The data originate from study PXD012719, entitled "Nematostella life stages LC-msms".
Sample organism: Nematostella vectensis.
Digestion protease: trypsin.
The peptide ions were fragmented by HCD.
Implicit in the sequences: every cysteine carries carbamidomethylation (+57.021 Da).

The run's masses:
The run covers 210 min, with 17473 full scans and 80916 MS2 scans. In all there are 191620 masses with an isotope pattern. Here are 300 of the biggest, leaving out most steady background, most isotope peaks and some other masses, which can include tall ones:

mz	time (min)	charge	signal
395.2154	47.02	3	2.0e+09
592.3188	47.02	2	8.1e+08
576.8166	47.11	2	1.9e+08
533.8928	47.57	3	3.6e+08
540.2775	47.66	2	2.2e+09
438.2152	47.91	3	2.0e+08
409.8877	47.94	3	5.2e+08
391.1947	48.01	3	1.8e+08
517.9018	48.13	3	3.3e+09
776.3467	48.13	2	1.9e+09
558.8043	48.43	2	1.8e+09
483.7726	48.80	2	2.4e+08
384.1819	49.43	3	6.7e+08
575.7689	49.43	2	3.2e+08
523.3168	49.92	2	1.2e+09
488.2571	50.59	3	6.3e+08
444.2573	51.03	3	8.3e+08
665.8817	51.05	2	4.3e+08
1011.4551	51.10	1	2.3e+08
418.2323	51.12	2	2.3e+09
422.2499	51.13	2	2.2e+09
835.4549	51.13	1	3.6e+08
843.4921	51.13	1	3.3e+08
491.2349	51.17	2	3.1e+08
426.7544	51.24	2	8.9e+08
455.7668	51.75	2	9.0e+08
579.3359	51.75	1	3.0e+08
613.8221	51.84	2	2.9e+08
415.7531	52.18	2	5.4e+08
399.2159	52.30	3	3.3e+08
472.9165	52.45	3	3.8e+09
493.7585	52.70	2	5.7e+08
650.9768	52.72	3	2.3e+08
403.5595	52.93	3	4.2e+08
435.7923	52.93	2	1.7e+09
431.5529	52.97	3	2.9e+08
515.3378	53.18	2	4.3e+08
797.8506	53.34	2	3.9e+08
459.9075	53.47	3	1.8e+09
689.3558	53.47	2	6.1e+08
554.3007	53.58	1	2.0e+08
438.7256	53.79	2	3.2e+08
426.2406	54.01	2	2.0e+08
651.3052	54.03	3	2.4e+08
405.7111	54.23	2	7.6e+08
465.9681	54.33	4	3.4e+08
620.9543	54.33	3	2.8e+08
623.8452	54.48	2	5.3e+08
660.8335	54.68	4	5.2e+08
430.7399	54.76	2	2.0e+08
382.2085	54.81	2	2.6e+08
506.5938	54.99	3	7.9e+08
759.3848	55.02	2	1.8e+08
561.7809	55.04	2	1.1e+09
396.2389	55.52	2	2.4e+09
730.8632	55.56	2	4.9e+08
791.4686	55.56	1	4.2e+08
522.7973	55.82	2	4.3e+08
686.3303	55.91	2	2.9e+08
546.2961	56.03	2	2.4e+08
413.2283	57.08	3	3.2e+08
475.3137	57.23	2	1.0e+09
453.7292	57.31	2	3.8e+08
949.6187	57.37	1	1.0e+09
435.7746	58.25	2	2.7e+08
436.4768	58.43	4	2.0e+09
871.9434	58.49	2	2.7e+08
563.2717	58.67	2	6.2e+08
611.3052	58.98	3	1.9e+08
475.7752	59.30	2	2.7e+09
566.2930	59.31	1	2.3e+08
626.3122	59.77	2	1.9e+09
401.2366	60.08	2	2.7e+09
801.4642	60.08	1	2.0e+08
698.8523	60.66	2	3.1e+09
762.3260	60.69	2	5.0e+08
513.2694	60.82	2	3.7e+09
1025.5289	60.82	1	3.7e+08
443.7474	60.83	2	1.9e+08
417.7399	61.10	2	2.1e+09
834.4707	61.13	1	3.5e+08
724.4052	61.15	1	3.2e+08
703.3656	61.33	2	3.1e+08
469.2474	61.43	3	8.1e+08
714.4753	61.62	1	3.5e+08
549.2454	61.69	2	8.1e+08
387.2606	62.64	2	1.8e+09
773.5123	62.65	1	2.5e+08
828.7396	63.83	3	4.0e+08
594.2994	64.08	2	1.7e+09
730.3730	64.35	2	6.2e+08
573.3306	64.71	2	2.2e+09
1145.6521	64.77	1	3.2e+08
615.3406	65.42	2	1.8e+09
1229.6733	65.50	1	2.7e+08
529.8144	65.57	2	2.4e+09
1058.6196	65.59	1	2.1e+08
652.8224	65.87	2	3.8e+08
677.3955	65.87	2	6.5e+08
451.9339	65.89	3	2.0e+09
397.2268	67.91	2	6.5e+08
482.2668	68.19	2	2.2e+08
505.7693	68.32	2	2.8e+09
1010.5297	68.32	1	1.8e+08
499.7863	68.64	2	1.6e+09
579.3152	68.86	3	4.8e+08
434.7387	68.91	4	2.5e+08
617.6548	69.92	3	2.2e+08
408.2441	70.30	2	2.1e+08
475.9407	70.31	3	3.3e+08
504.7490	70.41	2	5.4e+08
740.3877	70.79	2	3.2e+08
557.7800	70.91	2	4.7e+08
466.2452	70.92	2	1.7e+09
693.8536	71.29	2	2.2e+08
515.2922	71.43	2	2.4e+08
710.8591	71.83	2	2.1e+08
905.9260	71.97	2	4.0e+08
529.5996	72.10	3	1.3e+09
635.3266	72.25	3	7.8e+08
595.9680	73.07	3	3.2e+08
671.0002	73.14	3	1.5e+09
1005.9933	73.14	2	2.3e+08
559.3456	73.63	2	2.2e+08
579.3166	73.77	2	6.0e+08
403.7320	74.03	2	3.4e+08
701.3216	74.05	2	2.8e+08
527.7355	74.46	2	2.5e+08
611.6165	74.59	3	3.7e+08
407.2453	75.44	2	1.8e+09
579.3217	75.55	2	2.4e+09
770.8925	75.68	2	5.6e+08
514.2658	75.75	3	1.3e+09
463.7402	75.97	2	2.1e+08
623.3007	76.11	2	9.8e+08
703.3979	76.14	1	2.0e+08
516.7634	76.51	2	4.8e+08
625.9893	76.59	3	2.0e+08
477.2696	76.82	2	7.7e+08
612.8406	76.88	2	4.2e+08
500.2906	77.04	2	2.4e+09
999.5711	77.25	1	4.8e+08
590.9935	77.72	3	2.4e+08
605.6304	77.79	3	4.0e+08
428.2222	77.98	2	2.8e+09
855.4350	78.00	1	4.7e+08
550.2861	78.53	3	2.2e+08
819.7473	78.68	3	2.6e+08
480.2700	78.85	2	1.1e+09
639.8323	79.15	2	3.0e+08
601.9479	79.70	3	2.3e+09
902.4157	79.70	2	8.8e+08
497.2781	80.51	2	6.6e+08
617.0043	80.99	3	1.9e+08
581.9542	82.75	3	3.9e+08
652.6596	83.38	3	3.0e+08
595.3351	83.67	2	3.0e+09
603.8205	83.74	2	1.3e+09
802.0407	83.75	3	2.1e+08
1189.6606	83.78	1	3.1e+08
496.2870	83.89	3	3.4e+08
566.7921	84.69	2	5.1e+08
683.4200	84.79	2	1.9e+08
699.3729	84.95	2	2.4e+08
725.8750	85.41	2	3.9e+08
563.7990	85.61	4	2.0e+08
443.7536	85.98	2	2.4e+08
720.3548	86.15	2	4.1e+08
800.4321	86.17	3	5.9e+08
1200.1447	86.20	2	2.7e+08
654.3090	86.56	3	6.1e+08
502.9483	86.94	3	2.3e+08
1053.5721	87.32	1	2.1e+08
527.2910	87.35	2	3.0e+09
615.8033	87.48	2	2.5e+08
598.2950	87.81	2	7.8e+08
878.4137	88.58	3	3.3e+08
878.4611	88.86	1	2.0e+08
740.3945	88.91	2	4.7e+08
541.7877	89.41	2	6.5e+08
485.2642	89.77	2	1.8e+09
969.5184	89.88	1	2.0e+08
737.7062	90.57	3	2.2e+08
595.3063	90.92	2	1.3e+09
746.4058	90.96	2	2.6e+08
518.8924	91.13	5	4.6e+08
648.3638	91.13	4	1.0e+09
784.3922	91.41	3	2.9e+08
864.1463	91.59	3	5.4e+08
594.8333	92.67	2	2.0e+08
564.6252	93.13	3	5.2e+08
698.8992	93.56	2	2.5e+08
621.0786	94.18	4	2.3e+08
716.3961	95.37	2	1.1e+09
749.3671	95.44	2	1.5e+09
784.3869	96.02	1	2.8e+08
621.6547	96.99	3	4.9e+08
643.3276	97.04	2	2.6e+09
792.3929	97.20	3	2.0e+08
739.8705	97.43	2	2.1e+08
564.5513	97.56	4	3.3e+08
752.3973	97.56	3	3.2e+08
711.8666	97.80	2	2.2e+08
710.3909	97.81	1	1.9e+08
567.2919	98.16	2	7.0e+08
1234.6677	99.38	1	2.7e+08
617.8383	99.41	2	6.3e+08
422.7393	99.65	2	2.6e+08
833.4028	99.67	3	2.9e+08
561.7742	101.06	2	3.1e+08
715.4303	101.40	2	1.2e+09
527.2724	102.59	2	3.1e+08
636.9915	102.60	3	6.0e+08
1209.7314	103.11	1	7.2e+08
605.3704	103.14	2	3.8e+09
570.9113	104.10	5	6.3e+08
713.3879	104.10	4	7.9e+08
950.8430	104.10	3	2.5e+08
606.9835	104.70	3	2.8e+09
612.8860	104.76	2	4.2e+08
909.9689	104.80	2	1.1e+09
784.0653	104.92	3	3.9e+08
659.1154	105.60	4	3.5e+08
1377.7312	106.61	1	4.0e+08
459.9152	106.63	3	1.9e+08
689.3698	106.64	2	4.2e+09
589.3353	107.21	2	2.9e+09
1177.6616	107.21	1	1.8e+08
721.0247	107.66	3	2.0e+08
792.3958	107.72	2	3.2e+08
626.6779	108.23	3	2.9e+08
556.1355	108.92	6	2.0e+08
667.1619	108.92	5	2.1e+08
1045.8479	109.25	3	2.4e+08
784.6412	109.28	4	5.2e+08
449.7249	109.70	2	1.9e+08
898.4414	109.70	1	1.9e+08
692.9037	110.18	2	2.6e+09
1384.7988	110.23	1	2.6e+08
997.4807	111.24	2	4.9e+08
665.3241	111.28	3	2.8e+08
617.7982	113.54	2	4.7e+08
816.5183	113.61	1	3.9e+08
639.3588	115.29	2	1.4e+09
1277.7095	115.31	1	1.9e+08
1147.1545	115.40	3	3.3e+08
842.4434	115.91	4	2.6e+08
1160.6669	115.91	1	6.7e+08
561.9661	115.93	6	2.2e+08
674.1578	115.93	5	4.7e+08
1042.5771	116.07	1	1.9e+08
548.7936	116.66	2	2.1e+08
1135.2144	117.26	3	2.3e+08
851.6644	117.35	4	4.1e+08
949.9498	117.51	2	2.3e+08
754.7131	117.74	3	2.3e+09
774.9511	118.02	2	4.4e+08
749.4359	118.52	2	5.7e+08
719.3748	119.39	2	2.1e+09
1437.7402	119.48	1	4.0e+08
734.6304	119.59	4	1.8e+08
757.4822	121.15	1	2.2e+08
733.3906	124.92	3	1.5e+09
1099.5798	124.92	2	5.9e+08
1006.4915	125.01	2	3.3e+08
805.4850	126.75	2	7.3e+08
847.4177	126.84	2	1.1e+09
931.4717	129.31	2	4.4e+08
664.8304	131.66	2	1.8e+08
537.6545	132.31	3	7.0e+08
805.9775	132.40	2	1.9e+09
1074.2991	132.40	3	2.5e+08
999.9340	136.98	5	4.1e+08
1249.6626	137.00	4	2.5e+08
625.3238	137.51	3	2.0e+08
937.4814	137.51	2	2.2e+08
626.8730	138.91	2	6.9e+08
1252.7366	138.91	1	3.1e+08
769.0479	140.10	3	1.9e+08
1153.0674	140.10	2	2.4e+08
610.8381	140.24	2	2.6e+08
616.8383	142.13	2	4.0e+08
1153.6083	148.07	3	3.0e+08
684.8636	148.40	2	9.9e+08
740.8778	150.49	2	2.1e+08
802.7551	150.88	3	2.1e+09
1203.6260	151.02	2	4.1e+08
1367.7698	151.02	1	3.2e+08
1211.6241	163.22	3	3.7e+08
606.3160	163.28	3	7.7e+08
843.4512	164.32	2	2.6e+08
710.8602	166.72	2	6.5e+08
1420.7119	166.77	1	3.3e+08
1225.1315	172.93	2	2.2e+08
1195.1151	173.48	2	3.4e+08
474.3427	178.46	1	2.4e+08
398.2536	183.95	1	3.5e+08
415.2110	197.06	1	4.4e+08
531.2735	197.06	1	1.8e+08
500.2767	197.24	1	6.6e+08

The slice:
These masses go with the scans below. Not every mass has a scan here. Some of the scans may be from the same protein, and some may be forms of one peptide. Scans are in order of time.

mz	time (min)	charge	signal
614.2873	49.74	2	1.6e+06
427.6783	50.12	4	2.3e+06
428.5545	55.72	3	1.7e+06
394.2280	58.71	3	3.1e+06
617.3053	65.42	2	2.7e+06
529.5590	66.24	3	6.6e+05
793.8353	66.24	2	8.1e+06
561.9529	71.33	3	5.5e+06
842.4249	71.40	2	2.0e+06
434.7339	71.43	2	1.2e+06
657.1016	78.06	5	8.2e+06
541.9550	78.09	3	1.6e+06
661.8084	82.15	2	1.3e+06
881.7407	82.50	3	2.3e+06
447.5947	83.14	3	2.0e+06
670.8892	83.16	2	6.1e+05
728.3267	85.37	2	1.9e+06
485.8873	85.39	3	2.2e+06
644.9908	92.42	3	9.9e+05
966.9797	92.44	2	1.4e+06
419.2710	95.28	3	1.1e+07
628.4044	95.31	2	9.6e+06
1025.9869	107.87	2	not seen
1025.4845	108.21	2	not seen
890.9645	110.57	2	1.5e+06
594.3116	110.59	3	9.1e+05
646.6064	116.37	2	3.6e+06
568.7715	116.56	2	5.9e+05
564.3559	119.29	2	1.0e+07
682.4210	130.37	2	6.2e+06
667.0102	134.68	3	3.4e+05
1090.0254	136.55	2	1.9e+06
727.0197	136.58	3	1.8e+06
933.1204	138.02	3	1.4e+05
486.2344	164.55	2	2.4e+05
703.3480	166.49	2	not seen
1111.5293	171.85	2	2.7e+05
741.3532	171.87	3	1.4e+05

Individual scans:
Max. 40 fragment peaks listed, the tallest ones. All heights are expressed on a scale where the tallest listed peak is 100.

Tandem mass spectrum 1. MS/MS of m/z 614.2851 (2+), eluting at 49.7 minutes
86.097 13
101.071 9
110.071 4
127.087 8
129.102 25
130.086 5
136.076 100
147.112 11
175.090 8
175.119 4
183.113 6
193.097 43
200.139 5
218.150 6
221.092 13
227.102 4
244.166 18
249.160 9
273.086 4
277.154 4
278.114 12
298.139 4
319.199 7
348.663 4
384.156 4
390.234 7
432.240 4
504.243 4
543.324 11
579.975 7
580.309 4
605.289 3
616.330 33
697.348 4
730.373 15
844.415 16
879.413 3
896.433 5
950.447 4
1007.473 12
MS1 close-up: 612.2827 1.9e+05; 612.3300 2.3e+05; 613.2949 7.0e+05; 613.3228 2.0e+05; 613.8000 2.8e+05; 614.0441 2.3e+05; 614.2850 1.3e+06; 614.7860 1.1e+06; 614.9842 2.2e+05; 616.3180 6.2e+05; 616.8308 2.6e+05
Fragment ions: {"129.102": "y1-18", "130.086": "y1-17", "136.076": "Y immonium", "147.112": "y1", "193.097": "a2", "200.139": "y2-18", "218.150": "y2", "221.092": "b2", "227.102": "int(PE)", "278.114": "int(YN)", "298.139": "int(PEA)", "319.199": "y3", "384.156": "b3", "390.234": "y4", "504.243": "y9^2+", "616.330": "y6", "730.373": "y7", "844.415": "y8", "1007.473": "y9"}
Rank 1: GYYNNPEATAK
Match confidence: firm, 99%

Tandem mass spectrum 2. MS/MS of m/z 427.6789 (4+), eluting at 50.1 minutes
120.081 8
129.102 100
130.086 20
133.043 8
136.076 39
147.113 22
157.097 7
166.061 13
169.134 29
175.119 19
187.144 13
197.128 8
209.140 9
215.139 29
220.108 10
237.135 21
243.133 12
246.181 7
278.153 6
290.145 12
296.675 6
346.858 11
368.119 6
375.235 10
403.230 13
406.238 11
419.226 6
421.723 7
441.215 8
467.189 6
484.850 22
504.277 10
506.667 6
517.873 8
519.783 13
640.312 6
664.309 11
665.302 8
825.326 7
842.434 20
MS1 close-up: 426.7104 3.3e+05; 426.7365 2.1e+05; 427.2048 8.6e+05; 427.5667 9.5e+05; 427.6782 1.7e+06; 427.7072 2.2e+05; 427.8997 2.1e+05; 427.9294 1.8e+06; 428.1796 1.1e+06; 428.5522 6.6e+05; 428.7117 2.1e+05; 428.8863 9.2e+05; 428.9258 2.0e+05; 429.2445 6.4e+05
Fragment ions: {"129.102": "a2", "130.086": "y1-17", "133.043": "C(cam) immonium", "136.076": "Y immonium", "147.113": "y1", "157.097": "b2", "209.140": "int(VH-28)", "237.135": "int(VH)", "278.153": "y2", "368.119": "int(HDD)", "441.215": "y3", "467.189": "int(VHDD)", "484.850": "y11^3+", "517.873": "y12^3+", "665.302": "y5"}
Rank 1: GVVHDDMECSHYMK
Match confidence: firm, 99%

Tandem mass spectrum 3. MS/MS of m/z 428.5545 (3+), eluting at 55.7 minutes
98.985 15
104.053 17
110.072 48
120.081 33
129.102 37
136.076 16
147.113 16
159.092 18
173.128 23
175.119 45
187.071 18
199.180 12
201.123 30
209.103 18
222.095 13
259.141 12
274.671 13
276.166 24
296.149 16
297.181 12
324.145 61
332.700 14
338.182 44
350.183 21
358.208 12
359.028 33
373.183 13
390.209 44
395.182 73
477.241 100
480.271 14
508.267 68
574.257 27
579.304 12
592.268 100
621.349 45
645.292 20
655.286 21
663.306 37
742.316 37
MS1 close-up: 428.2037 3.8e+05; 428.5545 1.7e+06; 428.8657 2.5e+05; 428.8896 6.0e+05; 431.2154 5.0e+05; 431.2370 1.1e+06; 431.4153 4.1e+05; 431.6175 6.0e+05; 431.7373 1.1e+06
Fragment ions: {"110.072": "H immonium", "136.076": "Y immonium", "175.119": "y1", "259.141": "y2-17", "276.166": "y2", "338.182": "y5-17^2+", "477.241": "b4", "574.257": "b5-18", "592.268": "b5"}
Rank 1: HLPEDPRYTR
Match confidence: speculative, 30%
Alternatives: other (fair, 70%)

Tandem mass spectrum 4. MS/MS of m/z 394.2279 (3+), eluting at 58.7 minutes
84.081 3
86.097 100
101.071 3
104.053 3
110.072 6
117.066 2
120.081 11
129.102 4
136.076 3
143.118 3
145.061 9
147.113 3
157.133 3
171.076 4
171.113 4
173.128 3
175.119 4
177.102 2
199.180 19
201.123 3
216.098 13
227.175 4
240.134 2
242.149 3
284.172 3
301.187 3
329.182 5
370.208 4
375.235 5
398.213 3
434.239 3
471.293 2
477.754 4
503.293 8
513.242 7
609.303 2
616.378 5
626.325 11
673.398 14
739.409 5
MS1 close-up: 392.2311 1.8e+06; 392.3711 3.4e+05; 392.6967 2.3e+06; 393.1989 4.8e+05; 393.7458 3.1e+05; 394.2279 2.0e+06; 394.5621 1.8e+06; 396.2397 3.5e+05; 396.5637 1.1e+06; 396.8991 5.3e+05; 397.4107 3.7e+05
Fragment ions: {"84.081": "K-17 immonium", "86.097": "L/I immonium", "110.072": "H immonium", "117.066": "int(SG-28)", "129.102": "y1-18", "145.061": "int(SG)", "147.113": "y1", "173.128": "int(LS-28)", "199.180": "a2", "201.123": "int(LS)", "216.098": "int(SGA)", "227.175": "b2", "242.149": "int(GAL)", "284.172": "y2", "329.182": "int(LSGA)", "370.208": "y6^2+", "398.213": "y3", "434.239": "y8^2+", "477.754": "y9^2+", "513.242": "y4", "609.303": "y5-17", "626.325": "y5", "739.409": "y6"}
Rank 1: LLSGALLDNHK
Match confidence: firm, 99%
Another precursor seems to contribute: LGLQSIR [z=2] - b2 171.113, y1 175.119, y3 375.235, y4 503.293, y5 616.378, y6 673.398

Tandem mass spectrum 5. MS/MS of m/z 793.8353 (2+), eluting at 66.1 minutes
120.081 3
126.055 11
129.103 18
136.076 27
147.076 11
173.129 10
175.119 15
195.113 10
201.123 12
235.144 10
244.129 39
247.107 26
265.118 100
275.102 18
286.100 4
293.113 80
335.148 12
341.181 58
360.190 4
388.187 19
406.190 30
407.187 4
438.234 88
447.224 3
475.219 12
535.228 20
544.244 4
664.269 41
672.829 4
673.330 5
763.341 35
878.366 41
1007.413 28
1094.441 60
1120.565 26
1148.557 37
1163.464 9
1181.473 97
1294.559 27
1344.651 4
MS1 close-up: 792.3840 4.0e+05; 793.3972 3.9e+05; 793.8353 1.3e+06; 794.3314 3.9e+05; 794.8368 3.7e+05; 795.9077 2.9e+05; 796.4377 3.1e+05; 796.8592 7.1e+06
Fragment ions: {"136.076": "Y immonium", "173.129": "int(LS-28)", "175.119": "y1", "201.123": "int(LS)", "265.118": "a2", "275.102": "b2-18", "293.113": "b2", "335.148": "y2", "388.187": "b3-18", "406.190": "b3", "475.219": "b4-18", "535.228": "y4", "664.269": "y5", "763.341": "y6", "878.366": "y7", "1007.413": "y8", "1094.441": "y9", "1163.464": "b10-18", "1181.473": "b10", "1294.559": "y11"}
Rank 1: EYLSSEDVEEACR
Match confidence: firm, 99%

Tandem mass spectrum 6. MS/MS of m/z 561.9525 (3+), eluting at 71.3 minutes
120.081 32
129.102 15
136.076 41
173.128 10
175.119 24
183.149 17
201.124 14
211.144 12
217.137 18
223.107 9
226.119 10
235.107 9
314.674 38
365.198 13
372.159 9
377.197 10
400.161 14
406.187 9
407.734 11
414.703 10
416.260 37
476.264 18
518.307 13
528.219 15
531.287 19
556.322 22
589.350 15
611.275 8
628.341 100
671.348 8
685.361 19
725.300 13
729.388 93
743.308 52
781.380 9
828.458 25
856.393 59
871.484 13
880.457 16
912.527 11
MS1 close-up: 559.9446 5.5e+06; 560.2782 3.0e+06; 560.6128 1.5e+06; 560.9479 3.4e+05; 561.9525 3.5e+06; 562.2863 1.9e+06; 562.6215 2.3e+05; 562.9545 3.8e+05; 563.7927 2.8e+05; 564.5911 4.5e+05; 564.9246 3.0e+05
Fragment ions: {"120.081": "F immonium", "173.128": "int(VT-28)", "175.119": "y1", "201.124": "int(VT)", "235.107": "a2", "314.674": "y5^2+", "365.198": "y6^2+", "372.159": "b6^2+", "400.161": "b3", "416.260": "y3", "528.219": "b4", "531.287": "y4", "628.341": "y5", "725.300": "b6-18", "729.388": "y6", "743.308": "b6", "828.458": "y7", "856.393": "b7"}
Rank 1: DFHQTNIVTPDQIR
Match confidence: firm, 99%

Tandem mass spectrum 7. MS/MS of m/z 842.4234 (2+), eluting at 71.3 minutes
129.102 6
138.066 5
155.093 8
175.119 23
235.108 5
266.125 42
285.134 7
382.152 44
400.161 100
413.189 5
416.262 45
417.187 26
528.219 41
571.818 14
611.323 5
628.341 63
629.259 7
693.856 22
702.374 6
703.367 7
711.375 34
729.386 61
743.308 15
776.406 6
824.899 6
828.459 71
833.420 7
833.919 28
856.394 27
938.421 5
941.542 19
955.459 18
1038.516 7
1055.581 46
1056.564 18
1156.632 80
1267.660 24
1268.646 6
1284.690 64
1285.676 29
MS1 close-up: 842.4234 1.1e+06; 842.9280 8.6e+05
The same neutral mass as scan 6, at another charge and at about the same time. Shared peaks include that scan's b4, b6, b7, y1, y3, y5, y6 and y7.
Fragment ions: {"175.119": "y1", "235.108": "a2", "266.125": "int(HQ)", "285.134": "int(FH)", "382.152": "b3-18", "400.161": "b3", "413.189": "int(FHQ)", "416.262": "y3", "528.219": "b4", "628.341": "y5", "629.259": "b5", "702.374": "y12-18^2+", "711.375": "y12^2+", "729.386": "y6", "743.308": "b6", "776.406": "y13-17^2+", "828.459": "y7", "833.420": "precursor-18^2+", "833.919": "precursor-17^2+", "856.394": "b7", "941.542": "y8", "955.459": "b8", "1055.581": "y9", "1156.632": "y10", "1267.660": "y11-17", "1284.690": "y11"}
Rank 1: DFHQTNIVTPDQIR
Match confidence: firm, 99%

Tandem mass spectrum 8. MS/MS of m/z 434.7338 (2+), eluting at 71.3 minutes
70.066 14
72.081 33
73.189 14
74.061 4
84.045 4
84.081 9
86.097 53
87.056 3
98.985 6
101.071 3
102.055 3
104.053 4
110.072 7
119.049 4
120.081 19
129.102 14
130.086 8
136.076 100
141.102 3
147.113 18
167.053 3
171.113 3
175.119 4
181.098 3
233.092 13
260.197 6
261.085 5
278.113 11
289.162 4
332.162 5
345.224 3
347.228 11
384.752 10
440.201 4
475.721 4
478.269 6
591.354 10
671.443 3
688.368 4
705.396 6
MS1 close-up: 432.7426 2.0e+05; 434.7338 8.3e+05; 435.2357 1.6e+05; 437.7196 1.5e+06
Fragment ions: {"84.081": "K-17 immonium", "86.097": "L/I immonium", "87.056": "N immonium", "104.053": "M immonium", "129.102": "y1-18", "130.086": "y1-17", "136.076": "Y immonium", "147.113": "y1", "260.197": "y2", "261.085": "b2-17", "278.113": "b2", "332.162": "int(LMS)", "347.228": "y3", "478.269": "y4", "591.354": "y5", "688.368": "y6-17", "705.396": "y6"}
Rank 1: YNLMSIK
Match confidence: firm, 99%

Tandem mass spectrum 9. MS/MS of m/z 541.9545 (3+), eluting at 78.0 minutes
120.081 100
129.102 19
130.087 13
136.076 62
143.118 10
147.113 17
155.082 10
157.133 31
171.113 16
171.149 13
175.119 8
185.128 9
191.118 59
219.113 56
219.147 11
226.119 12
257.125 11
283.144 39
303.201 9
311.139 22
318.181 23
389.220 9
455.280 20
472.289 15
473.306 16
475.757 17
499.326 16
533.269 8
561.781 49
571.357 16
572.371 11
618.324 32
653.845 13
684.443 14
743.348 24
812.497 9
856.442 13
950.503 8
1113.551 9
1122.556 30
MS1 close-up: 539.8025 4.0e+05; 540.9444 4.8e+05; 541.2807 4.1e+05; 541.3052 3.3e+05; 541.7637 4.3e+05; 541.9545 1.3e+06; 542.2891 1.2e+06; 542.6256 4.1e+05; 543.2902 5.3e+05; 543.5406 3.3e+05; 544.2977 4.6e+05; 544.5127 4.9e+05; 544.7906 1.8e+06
Fragment ions: {"120.081": "F immonium", "129.102": "y1-18", "130.087": "y1-17", "143.118": "int(VA-28)", "147.113": "y1", "157.133": "int(AI-28)", "171.113": "int(VA)", "185.128": "int(AI)", "191.118": "a2", "219.113": "b2", "303.201": "y3", "318.181": "b3", "389.220": "b4", "473.306": "y5", "475.757": "y10^2+", "533.269": "y11^2+", "561.781": "y12^2+", "572.371": "y6", "618.324": "y13^2+", "653.845": "y14^2+", "950.503": "y10", "1122.556": "y12"}
Rank 1: AFVAIGDSN(-nh3)GHVGLGVK
Match confidence: fair, 70%
Alternatives: other (speculative, 30%)

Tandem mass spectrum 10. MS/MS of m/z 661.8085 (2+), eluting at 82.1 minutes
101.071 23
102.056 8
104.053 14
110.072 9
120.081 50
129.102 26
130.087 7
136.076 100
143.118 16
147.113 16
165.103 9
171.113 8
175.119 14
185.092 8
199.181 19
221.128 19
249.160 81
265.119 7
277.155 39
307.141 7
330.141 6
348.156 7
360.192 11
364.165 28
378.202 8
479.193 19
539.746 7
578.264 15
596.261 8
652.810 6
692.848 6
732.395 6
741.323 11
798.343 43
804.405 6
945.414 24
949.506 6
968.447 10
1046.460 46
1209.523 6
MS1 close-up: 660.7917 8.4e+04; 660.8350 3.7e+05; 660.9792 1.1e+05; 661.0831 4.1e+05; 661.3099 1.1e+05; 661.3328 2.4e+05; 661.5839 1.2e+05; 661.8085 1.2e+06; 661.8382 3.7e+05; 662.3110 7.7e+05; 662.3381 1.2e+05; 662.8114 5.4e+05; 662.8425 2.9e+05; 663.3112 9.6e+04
Fragment ions: {"120.081": "F immonium", "129.102": "y1-18", "130.087": "y1-17", "136.076": "Y immonium", "147.113": "y1", "249.160": "a2", "265.119": "int(YT)", "277.155": "b2", "307.141": "y2", "360.192": "b3-18", "364.165": "y3", "378.202": "b3", "479.193": "y4", "578.264": "y5", "596.261": "y10-18^2+", "741.323": "y6", "798.343": "y7", "945.414": "y8", "1046.460": "y9", "1209.523": "y10"}
Rank 1: IYTFGYVDGCK
Match confidence: firm, 99%

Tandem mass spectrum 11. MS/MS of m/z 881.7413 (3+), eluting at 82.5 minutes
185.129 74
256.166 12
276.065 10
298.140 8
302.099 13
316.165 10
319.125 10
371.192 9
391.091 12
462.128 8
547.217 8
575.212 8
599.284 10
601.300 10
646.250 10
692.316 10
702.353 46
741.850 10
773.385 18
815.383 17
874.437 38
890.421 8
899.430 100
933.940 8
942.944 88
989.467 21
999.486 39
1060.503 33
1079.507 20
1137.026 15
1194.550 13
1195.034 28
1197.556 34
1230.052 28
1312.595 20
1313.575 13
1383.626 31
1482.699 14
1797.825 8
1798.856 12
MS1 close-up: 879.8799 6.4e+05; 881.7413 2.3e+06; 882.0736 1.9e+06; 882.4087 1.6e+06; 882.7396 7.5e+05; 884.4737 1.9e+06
Fragment ions: {"185.129": "b2", "256.166": "b3", "276.065": "int(DC)", "302.099": "int(ADD)", "316.165": "int(PAF)", "371.192": "b4", "391.091": "int(DDC)", "462.128": "int(ADDC)", "599.284": "y11^2+", "601.300": "int(PAFVAN(deam))", "646.250": "b6", "692.316": "y13^2+", "702.353": "y6", "741.850": "y14^2+", "773.385": "y7", "815.383": "y15^2+", "874.437": "y8", "890.421": "y17-18^2+", "899.430": "y17^2+", "933.940": "y18-18^2+", "942.944": "y18^2+", "989.467": "y9", "999.486": "y19^2+", "1060.503": "y10", "1079.507": "y20^2+", "1137.026": "y21^2+", "1197.556": "y11", "1230.052": "y23^2+", "1312.595": "y12", "1383.626": "y13", "1482.699": "y14"}
Rank 1: AIADDCLSPAFVAN(deam)HADTAPNSTQR
Match confidence: firm, 99%

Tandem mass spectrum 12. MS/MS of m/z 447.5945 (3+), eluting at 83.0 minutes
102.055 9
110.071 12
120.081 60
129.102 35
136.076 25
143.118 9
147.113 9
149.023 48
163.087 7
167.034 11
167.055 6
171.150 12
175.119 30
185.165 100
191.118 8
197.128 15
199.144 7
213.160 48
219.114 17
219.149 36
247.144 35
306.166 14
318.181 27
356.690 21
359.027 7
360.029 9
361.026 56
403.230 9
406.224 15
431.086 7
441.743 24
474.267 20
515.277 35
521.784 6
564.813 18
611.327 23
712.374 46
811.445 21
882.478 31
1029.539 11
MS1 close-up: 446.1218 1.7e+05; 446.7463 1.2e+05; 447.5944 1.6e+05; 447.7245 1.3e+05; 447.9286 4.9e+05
Fragment ions: {"110.071": "H immonium", "120.081": "F immonium", "171.150": "int(VV-28)", "175.119": "y1", "185.165": "a2", "191.118": "int(FA-28)", "199.144": "int(VV)", "213.160": "b2", "219.114": "int(FA)", "219.149": "int(VF-28)", "247.144": "int(VF)", "306.166": "y5^2+", "318.181": "int(VFA)", "356.690": "y6^2+", "403.230": "y3", "406.224": "y7^2+", "441.743": "y8^2+", "474.267": "y4", "515.277": "y9^2+", "564.813": "y10^2+", "611.327": "y5", "712.374": "y6", "811.445": "y7", "882.478": "y8", "1029.539": "y9"}
Rank 1: IVVFAVTHALDR
Match confidence: firm, 99%

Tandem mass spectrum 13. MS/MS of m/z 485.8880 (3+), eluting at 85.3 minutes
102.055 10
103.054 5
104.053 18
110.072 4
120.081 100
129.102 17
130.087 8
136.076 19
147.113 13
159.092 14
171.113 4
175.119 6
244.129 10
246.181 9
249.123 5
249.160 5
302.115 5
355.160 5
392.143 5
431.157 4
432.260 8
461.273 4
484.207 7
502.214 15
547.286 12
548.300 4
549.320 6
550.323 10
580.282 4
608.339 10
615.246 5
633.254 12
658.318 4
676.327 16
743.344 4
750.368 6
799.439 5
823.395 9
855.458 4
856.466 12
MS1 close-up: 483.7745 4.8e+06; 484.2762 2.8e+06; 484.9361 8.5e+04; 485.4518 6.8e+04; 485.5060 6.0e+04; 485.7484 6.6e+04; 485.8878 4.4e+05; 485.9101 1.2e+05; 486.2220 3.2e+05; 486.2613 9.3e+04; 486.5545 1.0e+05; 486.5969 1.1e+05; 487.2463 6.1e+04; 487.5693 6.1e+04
Fragment ions: {"102.055": "E immonium", "104.053": "M immonium", "120.081": "F immonium", "129.102": "y1-18", "130.087": "y1-17", "147.113": "y1", "159.092": "W immonium", "244.129": "b2", "246.181": "y2", "302.115": "int(DW)", "355.160": "b3-18", "392.143": "int(FED)", "431.157": "int(EDW)", "432.260": "y3", "484.207": "b4-18", "502.214": "b4", "547.286": "y4", "615.246": "b5-18", "633.254": "b5", "658.318": "y5-18", "676.327": "y5", "823.395": "y6"}
Rank 1: KDEEMFEDWVK
Match confidence: firm, 99%

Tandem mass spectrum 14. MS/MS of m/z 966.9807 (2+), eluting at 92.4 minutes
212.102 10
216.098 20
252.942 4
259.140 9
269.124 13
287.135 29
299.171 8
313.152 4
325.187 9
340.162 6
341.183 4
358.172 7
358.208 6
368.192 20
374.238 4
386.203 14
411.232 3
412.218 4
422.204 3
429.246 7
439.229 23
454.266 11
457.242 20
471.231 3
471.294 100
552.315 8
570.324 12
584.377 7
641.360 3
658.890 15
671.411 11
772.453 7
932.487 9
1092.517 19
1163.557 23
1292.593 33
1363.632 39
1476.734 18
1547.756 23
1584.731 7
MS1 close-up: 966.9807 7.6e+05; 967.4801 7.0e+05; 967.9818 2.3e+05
Fragment ions: {"212.102": "int(PN)", "216.098": "b3", "259.140": "a4", "269.124": "b4-18", "287.135": "b4", "299.171": "int(AGAV)", "325.187": "int(LPN)", "358.208": "a5", "368.192": "b5-18", "374.238": "y3", "386.203": "b5", "412.218": "int(SLPN)", "429.246": "a6", "439.229": "b6-18", "454.266": "y4-17", "457.242": "b6", "471.294": "y4", "552.315": "b7-18", "570.324": "b7", "584.377": "y5", "641.360": "b8", "671.411": "y6", "772.453": "y7", "932.487": "y8", "1092.517": "y9", "1163.557": "y10", "1292.593": "y11", "1363.632": "y12", "1476.734": "y13", "1547.756": "y14"}
Rank 1: SAGAVALAEACCTSLPNLK
Match confidence: firm, 99%

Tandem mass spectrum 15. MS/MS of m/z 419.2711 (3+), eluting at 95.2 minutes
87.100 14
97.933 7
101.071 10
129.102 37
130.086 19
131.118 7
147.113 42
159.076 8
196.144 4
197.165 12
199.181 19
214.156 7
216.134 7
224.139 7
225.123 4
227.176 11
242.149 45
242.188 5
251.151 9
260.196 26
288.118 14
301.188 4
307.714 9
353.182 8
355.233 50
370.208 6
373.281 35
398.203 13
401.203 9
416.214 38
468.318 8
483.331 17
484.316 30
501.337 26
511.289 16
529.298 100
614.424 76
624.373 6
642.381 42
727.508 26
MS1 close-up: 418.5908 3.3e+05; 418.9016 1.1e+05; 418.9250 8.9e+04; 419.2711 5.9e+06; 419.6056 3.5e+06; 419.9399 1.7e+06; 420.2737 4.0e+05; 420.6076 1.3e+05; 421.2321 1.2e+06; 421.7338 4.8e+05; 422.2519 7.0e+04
Fragment ions: {"101.071": "Q immonium", "129.102": "y1-18", "130.086": "y1-17", "147.113": "y1", "159.076": "int(SA)", "199.181": "int(IL-28)", "214.156": "int(LQ-28)", "216.134": "b2", "227.176": "int(IL)", "242.149": "int(LQ)", "242.188": "y2-18", "260.196": "y2", "288.118": "int(SAE)", "307.714": "y5^2+", "355.233": "int(LLQ)", "373.281": "y3", "398.203": "b4-18", "401.203": "int(SAEI)", "416.214": "b4", "468.318": "int(ILLQ)", "483.331": "y4-18", "484.316": "y4-17", "501.337": "y4", "511.289": "b5-18", "529.298": "b5", "614.424": "y5", "624.373": "b6-18", "642.381": "b6", "727.508": "y6"}
Rank 1: KSAEILLQLLK
Match confidence: firm, 99%

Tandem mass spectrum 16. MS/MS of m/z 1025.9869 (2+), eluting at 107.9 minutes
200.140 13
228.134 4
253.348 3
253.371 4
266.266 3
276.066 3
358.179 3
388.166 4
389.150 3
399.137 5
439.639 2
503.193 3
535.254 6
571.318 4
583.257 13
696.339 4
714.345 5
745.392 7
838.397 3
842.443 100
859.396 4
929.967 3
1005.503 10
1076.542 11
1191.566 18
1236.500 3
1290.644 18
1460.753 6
Fragment ions: {"200.140": "a2", "228.134": "b2", "276.066": "int(CD)", "388.166": "b3", "389.150": "int(LCD)", "503.193": "b4", "535.254": "y4", "583.257": "int(PPLCD)", "696.339": "int(PPLCDI)", "745.392": "y6", "842.443": "y7", "859.396": "b8", "1005.503": "y8", "1076.542": "y9", "1191.566": "y10", "1290.644": "y11", "1460.753": "y13"}
Rank 1: NLCDSGIVDAYPPLCDIK as its M+1 isotope
Match confidence: firm, 99%

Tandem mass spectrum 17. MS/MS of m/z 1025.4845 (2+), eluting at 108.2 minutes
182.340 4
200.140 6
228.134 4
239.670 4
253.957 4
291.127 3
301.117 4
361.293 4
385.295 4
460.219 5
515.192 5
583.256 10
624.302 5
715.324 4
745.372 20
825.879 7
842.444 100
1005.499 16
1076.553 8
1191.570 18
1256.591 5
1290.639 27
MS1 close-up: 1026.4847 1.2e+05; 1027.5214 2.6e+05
Fragment ions: {"200.140": "a2", "228.134": "b2", "583.256": "int(PPLCD)", "842.444": "y7", "1005.499": "y8", "1076.553": "y9", "1191.570": "y10", "1290.639": "y11"}
Rank 1: NLCDSGIVDAYPPLCDIK
Match confidence: good, 90%

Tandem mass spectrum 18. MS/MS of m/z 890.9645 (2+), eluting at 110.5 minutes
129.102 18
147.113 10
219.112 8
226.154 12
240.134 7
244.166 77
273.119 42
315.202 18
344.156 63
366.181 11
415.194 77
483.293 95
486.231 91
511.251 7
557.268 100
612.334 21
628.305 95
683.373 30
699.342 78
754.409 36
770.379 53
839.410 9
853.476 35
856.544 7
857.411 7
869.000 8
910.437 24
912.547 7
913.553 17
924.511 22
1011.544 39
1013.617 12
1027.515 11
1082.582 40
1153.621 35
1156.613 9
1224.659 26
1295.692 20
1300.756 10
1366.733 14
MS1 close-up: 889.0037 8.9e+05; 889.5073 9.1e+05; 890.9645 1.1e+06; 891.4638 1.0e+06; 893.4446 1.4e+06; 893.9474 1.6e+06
Fragment ions: {"129.102": "y1-18", "147.113": "y1", "226.154": "y2-18", "240.134": "int(PAA)", "244.166": "y2", "273.119": "b3", "315.202": "y3", "344.156": "b4", "415.194": "b5", "483.293": "y5", "486.231": "b6", "557.268": "b7", "612.334": "y6", "628.305": "b8", "683.373": "y7", "699.342": "b9", "754.409": "y8", "770.379": "b10", "853.476": "y9", "857.411": "b11", "910.437": "b12-18", "924.511": "y10", "1011.544": "y11", "1027.515": "b13", "1082.582": "y12", "1153.621": "y13", "1224.659": "y14", "1295.692": "y15", "1366.733": "y16"}
Rank 1: (carb)-SAAAAAAAAASAVAAEPAAPK
Match confidence: good, 90%

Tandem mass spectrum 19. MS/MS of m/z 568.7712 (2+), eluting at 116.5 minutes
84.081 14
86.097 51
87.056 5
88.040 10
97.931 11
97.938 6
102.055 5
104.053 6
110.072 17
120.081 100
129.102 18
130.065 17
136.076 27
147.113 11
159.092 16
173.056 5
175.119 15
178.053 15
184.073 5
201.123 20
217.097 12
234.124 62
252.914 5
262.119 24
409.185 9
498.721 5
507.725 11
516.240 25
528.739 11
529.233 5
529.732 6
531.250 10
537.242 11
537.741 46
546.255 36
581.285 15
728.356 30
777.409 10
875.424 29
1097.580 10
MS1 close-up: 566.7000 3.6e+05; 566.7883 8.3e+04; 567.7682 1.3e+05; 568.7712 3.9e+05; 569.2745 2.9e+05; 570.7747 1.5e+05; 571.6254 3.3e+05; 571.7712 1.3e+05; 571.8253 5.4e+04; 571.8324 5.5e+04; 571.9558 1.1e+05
Fragment ions: {"87.056": "a1", "120.081": "F immonium", "175.119": "y1", "234.124": "a2", "262.119": "b2", "409.185": "b3", "581.285": "y4", "728.356": "y5", "875.424": "y6"}
Rank 1: NFFFVCFR
Match confidence: firm, 98%

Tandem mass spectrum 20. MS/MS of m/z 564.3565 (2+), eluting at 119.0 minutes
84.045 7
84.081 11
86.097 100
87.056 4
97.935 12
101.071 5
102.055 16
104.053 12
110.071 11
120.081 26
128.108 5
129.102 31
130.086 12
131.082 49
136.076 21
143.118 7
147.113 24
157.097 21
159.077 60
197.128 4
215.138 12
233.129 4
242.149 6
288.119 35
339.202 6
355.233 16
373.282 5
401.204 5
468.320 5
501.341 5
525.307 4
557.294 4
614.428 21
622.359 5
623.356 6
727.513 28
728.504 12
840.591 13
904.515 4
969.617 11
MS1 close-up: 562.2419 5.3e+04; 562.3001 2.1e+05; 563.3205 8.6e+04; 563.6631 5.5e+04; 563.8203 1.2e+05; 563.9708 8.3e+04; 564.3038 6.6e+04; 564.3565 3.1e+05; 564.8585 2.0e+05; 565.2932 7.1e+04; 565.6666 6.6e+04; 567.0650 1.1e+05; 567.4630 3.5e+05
Relative to scan 15, this peptide measures about 128.09 Da lighter. Recurring here: scan 15's y1, y3, y4, y5 and y6. Moved by the same mass: scan 15's b4 to 288.119 (b3 here), b5 to 401.204 (b4 here).
Fragment ions: {"84.045": "E-18 immonium", "84.081": "K-17 immonium", "86.097": "L/I immonium", "101.071": "Q immonium", "102.055": "E immonium", "129.102": "y1-18", "130.086": "y1-17", "131.082": "a2", "147.113": "y1", "159.077": "b2", "242.149": "int(LQ)", "288.119": "b3", "355.233": "int(LLQ)", "373.282": "y3", "401.204": "b4", "468.320": "int(ILLQ)", "501.341": "y4", "614.428": "y5", "727.513": "y6", "840.591": "y7"}
Rank 1: SAEILLQLLK
Match confidence: firm, 99%

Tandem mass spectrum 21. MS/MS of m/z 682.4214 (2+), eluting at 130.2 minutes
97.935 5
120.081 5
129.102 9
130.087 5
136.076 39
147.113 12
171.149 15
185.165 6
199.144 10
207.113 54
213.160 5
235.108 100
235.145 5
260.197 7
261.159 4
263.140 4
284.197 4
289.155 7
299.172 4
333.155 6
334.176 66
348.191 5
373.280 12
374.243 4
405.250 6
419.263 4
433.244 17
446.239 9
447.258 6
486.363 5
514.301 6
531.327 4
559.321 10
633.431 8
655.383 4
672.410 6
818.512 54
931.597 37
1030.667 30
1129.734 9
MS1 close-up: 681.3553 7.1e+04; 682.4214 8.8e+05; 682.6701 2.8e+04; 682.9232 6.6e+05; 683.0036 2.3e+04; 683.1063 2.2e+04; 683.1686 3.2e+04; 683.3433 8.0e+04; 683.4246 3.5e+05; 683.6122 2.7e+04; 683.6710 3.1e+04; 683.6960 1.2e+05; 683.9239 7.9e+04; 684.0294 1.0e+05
Fragment ions: {"120.081": "F immonium", "129.102": "y1-18", "130.087": "y1-17", "136.076": "Y immonium", "147.113": "y1", "171.149": "int(VV-28)", "185.165": "int(VL-28)", "199.144": "int(VV)", "207.113": "a2", "213.160": "int(VL)", "235.108": "b2", "235.145": "int(YV-28)", "260.197": "y2", "261.159": "int(FL)", "263.140": "int(YV)", "299.172": "int(LGQ)", "333.155": "int(GQF)", "334.176": "b3", "373.280": "y3", "374.243": "int(FLL)", "405.250": "a4", "433.244": "b4", "446.239": "int(LGQF)", "486.363": "y4", "633.431": "y5", "818.512": "y7", "931.597": "y8", "1030.667": "y9", "1129.734": "y10"}
Rank 1: AYVVLGQFLLLK
Match confidence: firm, 99%

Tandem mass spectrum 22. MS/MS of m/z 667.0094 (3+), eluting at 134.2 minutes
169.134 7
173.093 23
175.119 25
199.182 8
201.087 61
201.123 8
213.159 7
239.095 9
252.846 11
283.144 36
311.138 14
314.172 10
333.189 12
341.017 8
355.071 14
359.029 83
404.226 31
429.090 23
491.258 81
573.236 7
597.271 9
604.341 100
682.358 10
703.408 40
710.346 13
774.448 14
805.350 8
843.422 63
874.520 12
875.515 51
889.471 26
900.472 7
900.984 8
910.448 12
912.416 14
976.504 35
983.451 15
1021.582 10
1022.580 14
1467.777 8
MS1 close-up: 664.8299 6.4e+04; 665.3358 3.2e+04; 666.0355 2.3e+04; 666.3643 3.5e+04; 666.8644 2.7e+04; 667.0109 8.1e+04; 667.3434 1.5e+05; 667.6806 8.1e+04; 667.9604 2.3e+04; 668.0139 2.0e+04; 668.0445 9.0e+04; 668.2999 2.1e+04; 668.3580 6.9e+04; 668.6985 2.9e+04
Fragment ions: {"173.093": "a2", "175.119": "y1", "201.087": "b2", "201.123": "int(LS)", "213.159": "int(VI)", "314.172": "b3", "333.189": "y3", "404.226": "y4", "491.258": "y5", "597.271": "int(PPAMEA)", "604.341": "y6", "682.358": "a7", "703.408": "y7", "710.346": "b7", "774.448": "y8", "843.422": "y17^2+", "889.471": "y9", "910.448": "b9", "976.504": "y10"}
Rank 1: AEIPPAMEALSDAVISAGTR
Match confidence: firm, 99%

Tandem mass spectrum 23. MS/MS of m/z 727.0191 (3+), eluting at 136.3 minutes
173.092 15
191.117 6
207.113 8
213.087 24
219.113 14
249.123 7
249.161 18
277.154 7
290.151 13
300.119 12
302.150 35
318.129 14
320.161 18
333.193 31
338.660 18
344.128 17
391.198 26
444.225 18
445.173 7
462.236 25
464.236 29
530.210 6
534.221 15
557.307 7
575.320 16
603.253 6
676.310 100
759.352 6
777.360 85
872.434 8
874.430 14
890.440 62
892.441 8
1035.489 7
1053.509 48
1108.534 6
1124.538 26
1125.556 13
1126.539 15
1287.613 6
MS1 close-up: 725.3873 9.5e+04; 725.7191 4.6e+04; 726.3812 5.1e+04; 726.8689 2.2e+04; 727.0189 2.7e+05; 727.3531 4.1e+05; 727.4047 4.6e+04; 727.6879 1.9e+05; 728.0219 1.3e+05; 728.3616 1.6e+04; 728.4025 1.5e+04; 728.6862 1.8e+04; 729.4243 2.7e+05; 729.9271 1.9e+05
Fragment ions: {"173.092": "b2", "191.117": "int(FA-28)", "213.087": "int(PD)", "219.113": "int(FA)", "249.123": "int(TF)", "249.161": "int(YL-28)", "277.154": "int(YL)", "290.151": "int(FAA)", "302.150": "b3-18", "318.129": "int(MW)", "320.161": "b3", "333.193": "y2", "338.660": "y5^2+", "344.128": "int(PDM)", "391.198": "b4", "444.225": "b5-18", "445.173": "int(TPDM)", "462.236": "b5", "464.236": "y3", "530.210": "int(PDMW)", "557.307": "b6-18", "575.320": "b6", "676.310": "y5", "759.352": "y12^2+", "777.360": "y6", "872.434": "y7-18", "874.430": "b9-18", "890.440": "y7", "892.441": "b9", "1035.489": "y8-18", "1053.509": "y8", "1108.534": "b11-18", "1124.538": "y9", "1126.539": "b11", "1287.613": "y10"}
Rank 1: ATFAAISETYAYLTPDMWK
Match confidence: firm, 99%

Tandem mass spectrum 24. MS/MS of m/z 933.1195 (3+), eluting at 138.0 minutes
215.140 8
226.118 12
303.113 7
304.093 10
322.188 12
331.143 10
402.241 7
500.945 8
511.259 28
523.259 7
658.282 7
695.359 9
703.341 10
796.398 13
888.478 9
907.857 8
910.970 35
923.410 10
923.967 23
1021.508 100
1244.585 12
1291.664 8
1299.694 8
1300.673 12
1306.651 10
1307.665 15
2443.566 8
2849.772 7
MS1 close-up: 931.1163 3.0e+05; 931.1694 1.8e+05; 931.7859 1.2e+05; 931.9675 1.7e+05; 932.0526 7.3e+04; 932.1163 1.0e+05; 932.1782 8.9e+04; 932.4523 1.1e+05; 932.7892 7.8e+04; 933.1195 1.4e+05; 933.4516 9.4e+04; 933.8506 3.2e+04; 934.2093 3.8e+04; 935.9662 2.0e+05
Fragment ions: {"226.118": "y3^2+", "322.188": "y2", "511.259": "y8^2+", "695.359": "y5", "796.398": "y6", "1021.508": "y8", "1244.585": "b11", "1306.651": "y11", "1307.665": "y11 13C"}
Rank 1: GIDDVTWDKDVIMGDLPQTMIEFR as its M+3 isotope
Match confidence: good, 90%

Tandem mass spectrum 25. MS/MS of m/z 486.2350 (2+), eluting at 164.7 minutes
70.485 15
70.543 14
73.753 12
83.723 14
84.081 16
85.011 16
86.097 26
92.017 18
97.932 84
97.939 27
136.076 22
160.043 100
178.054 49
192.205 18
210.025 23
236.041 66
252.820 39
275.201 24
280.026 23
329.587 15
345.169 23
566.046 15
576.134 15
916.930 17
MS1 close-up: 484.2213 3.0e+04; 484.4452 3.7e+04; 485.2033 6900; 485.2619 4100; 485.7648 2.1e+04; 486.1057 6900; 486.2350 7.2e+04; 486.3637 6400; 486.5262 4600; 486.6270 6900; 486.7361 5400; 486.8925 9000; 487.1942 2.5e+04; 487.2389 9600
Fragment ions: nothing assigned
Rank 1: unidentified

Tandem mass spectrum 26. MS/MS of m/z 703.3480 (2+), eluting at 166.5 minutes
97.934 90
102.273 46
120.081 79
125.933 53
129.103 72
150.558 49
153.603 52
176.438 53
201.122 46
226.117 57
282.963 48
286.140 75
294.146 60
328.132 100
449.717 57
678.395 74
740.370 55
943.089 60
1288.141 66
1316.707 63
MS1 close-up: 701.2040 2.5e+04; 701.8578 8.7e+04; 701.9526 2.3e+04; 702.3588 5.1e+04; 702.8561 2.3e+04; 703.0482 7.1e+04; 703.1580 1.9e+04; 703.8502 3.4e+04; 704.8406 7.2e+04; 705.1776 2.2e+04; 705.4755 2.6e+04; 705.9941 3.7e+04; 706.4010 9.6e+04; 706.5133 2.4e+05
Fragment ions: nothing assigned
Rank 1: unassigned

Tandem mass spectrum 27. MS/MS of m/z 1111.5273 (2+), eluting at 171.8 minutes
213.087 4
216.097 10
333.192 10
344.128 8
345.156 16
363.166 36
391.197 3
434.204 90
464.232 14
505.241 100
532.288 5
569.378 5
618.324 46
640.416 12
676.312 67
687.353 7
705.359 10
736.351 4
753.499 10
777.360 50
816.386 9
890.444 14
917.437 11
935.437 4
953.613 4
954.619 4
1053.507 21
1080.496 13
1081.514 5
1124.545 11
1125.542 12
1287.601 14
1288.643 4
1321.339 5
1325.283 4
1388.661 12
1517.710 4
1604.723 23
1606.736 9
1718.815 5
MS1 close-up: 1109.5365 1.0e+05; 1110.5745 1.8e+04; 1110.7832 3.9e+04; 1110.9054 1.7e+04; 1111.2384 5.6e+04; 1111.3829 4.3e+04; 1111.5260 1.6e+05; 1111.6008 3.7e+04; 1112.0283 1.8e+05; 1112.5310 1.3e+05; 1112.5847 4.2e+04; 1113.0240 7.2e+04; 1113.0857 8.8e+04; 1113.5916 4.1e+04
Compared with scan 23, the neutral mass is about 43.00 Da heavier. Shared peaks include scan 23's y2, y3, y5, y6, y7, y8, y9 and y10. Moved by the same mass: that scan's b2 to 216.097, b3 to 363.166, b4 to 434.204, b5 to 505.241, b6 to 618.324.
Fragment ions: {"213.087": "int(PD)", "216.097": "b2", "333.192": "y2", "344.128": "int(PDM)", "345.156": "b3-18", "363.166": "b3", "391.197": "int(TFAA)", "434.204": "b4", "464.232": "y3", "505.241": "b5", "618.324": "b6", "676.312": "y5", "705.359": "b7", "777.360": "y6", "816.386": "b8-18", "890.444": "y7", "917.437": "b9-18", "1053.507": "y8", "1080.496": "b10-18", "1124.545": "y9", "1125.542": "y9 13C", "1287.601": "y10", "1388.661": "y11", "1517.710": "y12", "1604.723": "y13"}
Rank 1: (carb)-ATFAAISETYAYLTPDMWK
Match confidence: good, 90%

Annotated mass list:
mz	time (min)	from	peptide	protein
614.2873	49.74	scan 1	GYYNNPEATAK	Luciferin 4-monooxygenase (A7RP51)
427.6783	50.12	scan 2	GVVHDDMECSHYMK	Methionine aminopeptidase 2 (A7RT23)
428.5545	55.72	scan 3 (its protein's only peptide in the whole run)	HLPEDPRYTR (only a guess)	Mab-21-like HhH/H2TH-like domain-containing protein (A7RP02), if the peptide is right (rests on one peptide)
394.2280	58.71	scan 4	LLSGALLDNHK	Ran GTPase-activating protein 1 (A7SXB3)
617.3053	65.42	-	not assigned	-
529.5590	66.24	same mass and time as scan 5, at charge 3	EYLSSEDVEEACR	Programmed cell death protein 4 (A7SMV1)
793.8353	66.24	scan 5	EYLSSEDVEEACR	Programmed cell death protein 4 (A7SMV1)
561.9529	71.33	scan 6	DFHQTNIVTPDQIR	Programmed cell death protein 4 (A7SMV1)
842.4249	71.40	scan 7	DFHQTNIVTPDQIR	Programmed cell death protein 4 (A7SMV1)
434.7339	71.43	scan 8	YNLMSIK	Luciferin 4-monooxygenase (A7RP51)
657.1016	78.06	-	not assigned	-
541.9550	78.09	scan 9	AFVAIGDSN(-nh3)GHVGLGVK (uncertain)	Small ribosomal subunit protein uS5 (A7RJJ7), if the peptide is right
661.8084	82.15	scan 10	IYTFGYVDGCK	Luciferin 4-monooxygenase (A7RP51)
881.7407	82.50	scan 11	AIADDCLSPAFVAN(deam)HADTAPNSTQR	Programmed cell death protein 4 (A7SMV1)
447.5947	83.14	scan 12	IVVFAVTHALDR	Programmed cell death protein 4 (A7SMV1)
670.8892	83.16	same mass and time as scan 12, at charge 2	IVVFAVTHALDR	Programmed cell death protein 4 (A7SMV1)
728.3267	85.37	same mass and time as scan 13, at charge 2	KDEEMFEDWVK	Barrier-to-autointegration factor-like protein (A7S7R7)
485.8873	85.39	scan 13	KDEEMFEDWVK	Barrier-to-autointegration factor-like protein (A7S7R7)
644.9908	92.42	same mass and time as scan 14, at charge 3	SAGAVALAEACCTSLPNLK	Ran GTPase-activating protein 1 (A7SXB3)
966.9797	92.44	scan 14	SAGAVALAEACCTSLPNLK	Ran GTPase-activating protein 1 (A7SXB3)
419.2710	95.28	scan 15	KSAEILLQLLK	Large ribosomal subunit protein uL22 (A7RSF0)
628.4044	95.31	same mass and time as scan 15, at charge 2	KSAEILLQLLK	Large ribosomal subunit protein uL22 (A7RSF0)
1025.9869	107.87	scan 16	NLCDSGIVDAYPPLCDIK as its M+1 isotope	Methionine aminopeptidase 2 (A7RT23)
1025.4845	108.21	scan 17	NLCDSGIVDAYPPLCDIK	Methionine aminopeptidase 2 (A7RT23)
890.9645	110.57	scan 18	(carb)-SAAAAAAAAASAVAAEPAAPK	Small ribosomal subunit protein uS5 (A7RJJ7)
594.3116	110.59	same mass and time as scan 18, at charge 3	(carb)-SAAAAAAAAASAVAAEPAAPK	Small ribosomal subunit protein uS5 (A7RJJ7)
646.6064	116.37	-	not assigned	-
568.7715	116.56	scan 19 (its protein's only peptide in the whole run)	NFFFVCFR	Lysophosphatidic acid phosphatase type 6 (A7S5L1) (rests on one peptide)
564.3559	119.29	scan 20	SAEILLQLLK	Large ribosomal subunit protein uL22 (A7RSF0)
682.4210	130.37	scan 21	AYVVLGQFLLLK	Barrier-to-autointegration factor-like protein (A7S7R7)
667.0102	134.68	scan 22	AEIPPAMEALSDAVISAGTR	Ran GTPase-activating protein 1 (A7SXB3)
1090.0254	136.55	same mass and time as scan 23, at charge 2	ATFAAISETYAYLTPDMWK	Small ribosomal subunit protein uS5 (A7RJJ7)
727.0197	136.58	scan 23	ATFAAISETYAYLTPDMWK	Small ribosomal subunit protein uS5 (A7RJJ7)
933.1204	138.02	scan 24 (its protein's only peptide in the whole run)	GIDDVTWDKDVIMGDLPQTMIEFR as its M+3 isotope	Lysophosphatidic acid phosphatase type 6 (A7S5L1) (rests on one peptide)
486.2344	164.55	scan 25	not assigned	-
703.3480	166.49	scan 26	not assigned	-
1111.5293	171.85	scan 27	(carb)-ATFAAISETYAYLTPDMWK	Small ribosomal subunit protein uS5 (A7RJJ7)
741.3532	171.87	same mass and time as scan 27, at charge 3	(carb)-ATFAAISETYAYLTPDMWK	Small ribosomal subunit protein uS5 (A7RJJ7)

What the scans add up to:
- Scans 1, 8 and 10: 3 peptides of Luciferin 4-monooxygenase (NEMVEDRAFT_v1g234286, A7RP51). These scans cover residues 143-153, 290-296 and 387-397 of its 534 residues.
- Scans 2, 16 and 17: 2 peptides of Methionine aminopeptidase 2 (NEMVEDRAFT_v1g181577, A7RT23). These scans cover residues 309-322 and 371-388 of its 415 residues.
- Scans 4, 14 and 22: 3 peptides of Ran GTPase-activating protein 1 (NEMVEDRAFT_v1g218953, A7SXB3). These scans cover residues 97-116, 164-174 and 281-299 of its 355 residues.
- Scans 5, 6, 7, 11 and 12: 4 peptides of Programmed cell death protein 4 (NEMVEDRAFT_v1g233387, A7SMV1). These scans cover residues 177-188, 245-269, 314-326 and 366-379 of its 443 residues.
- Scans 13 and 21: 2 peptides of Barrier-to-autointegration factor-like protein (NEMVEDRAFT_v1g167466, A7S7R7). These scans cover residues 43-65 of its 90 residues.
- Scans 15 and 20: 2 peptides of Large ribosomal subunit protein uL22 (NEMVEDRAFT_v1g162224, A7RSF0). These scans cover residues 88-98 of its 185 residues.
- Scans 18, 23 and 27: 2 peptides of Small ribosomal subunit protein uS5 (NEMVEDRAFT_v1g178799, A7RJJ7). These scans cover residues 223-241 and 266-286 of its 288 residues. Scan 9 may belong here too.
- Scans 19 and 24: 2 peptides of Lysophosphatidic acid phosphatase type 6 (NEMVEDRAFT_v1g243021, A7S5L1). These scans cover residues 72-95 and 246-253 of its 434 residues.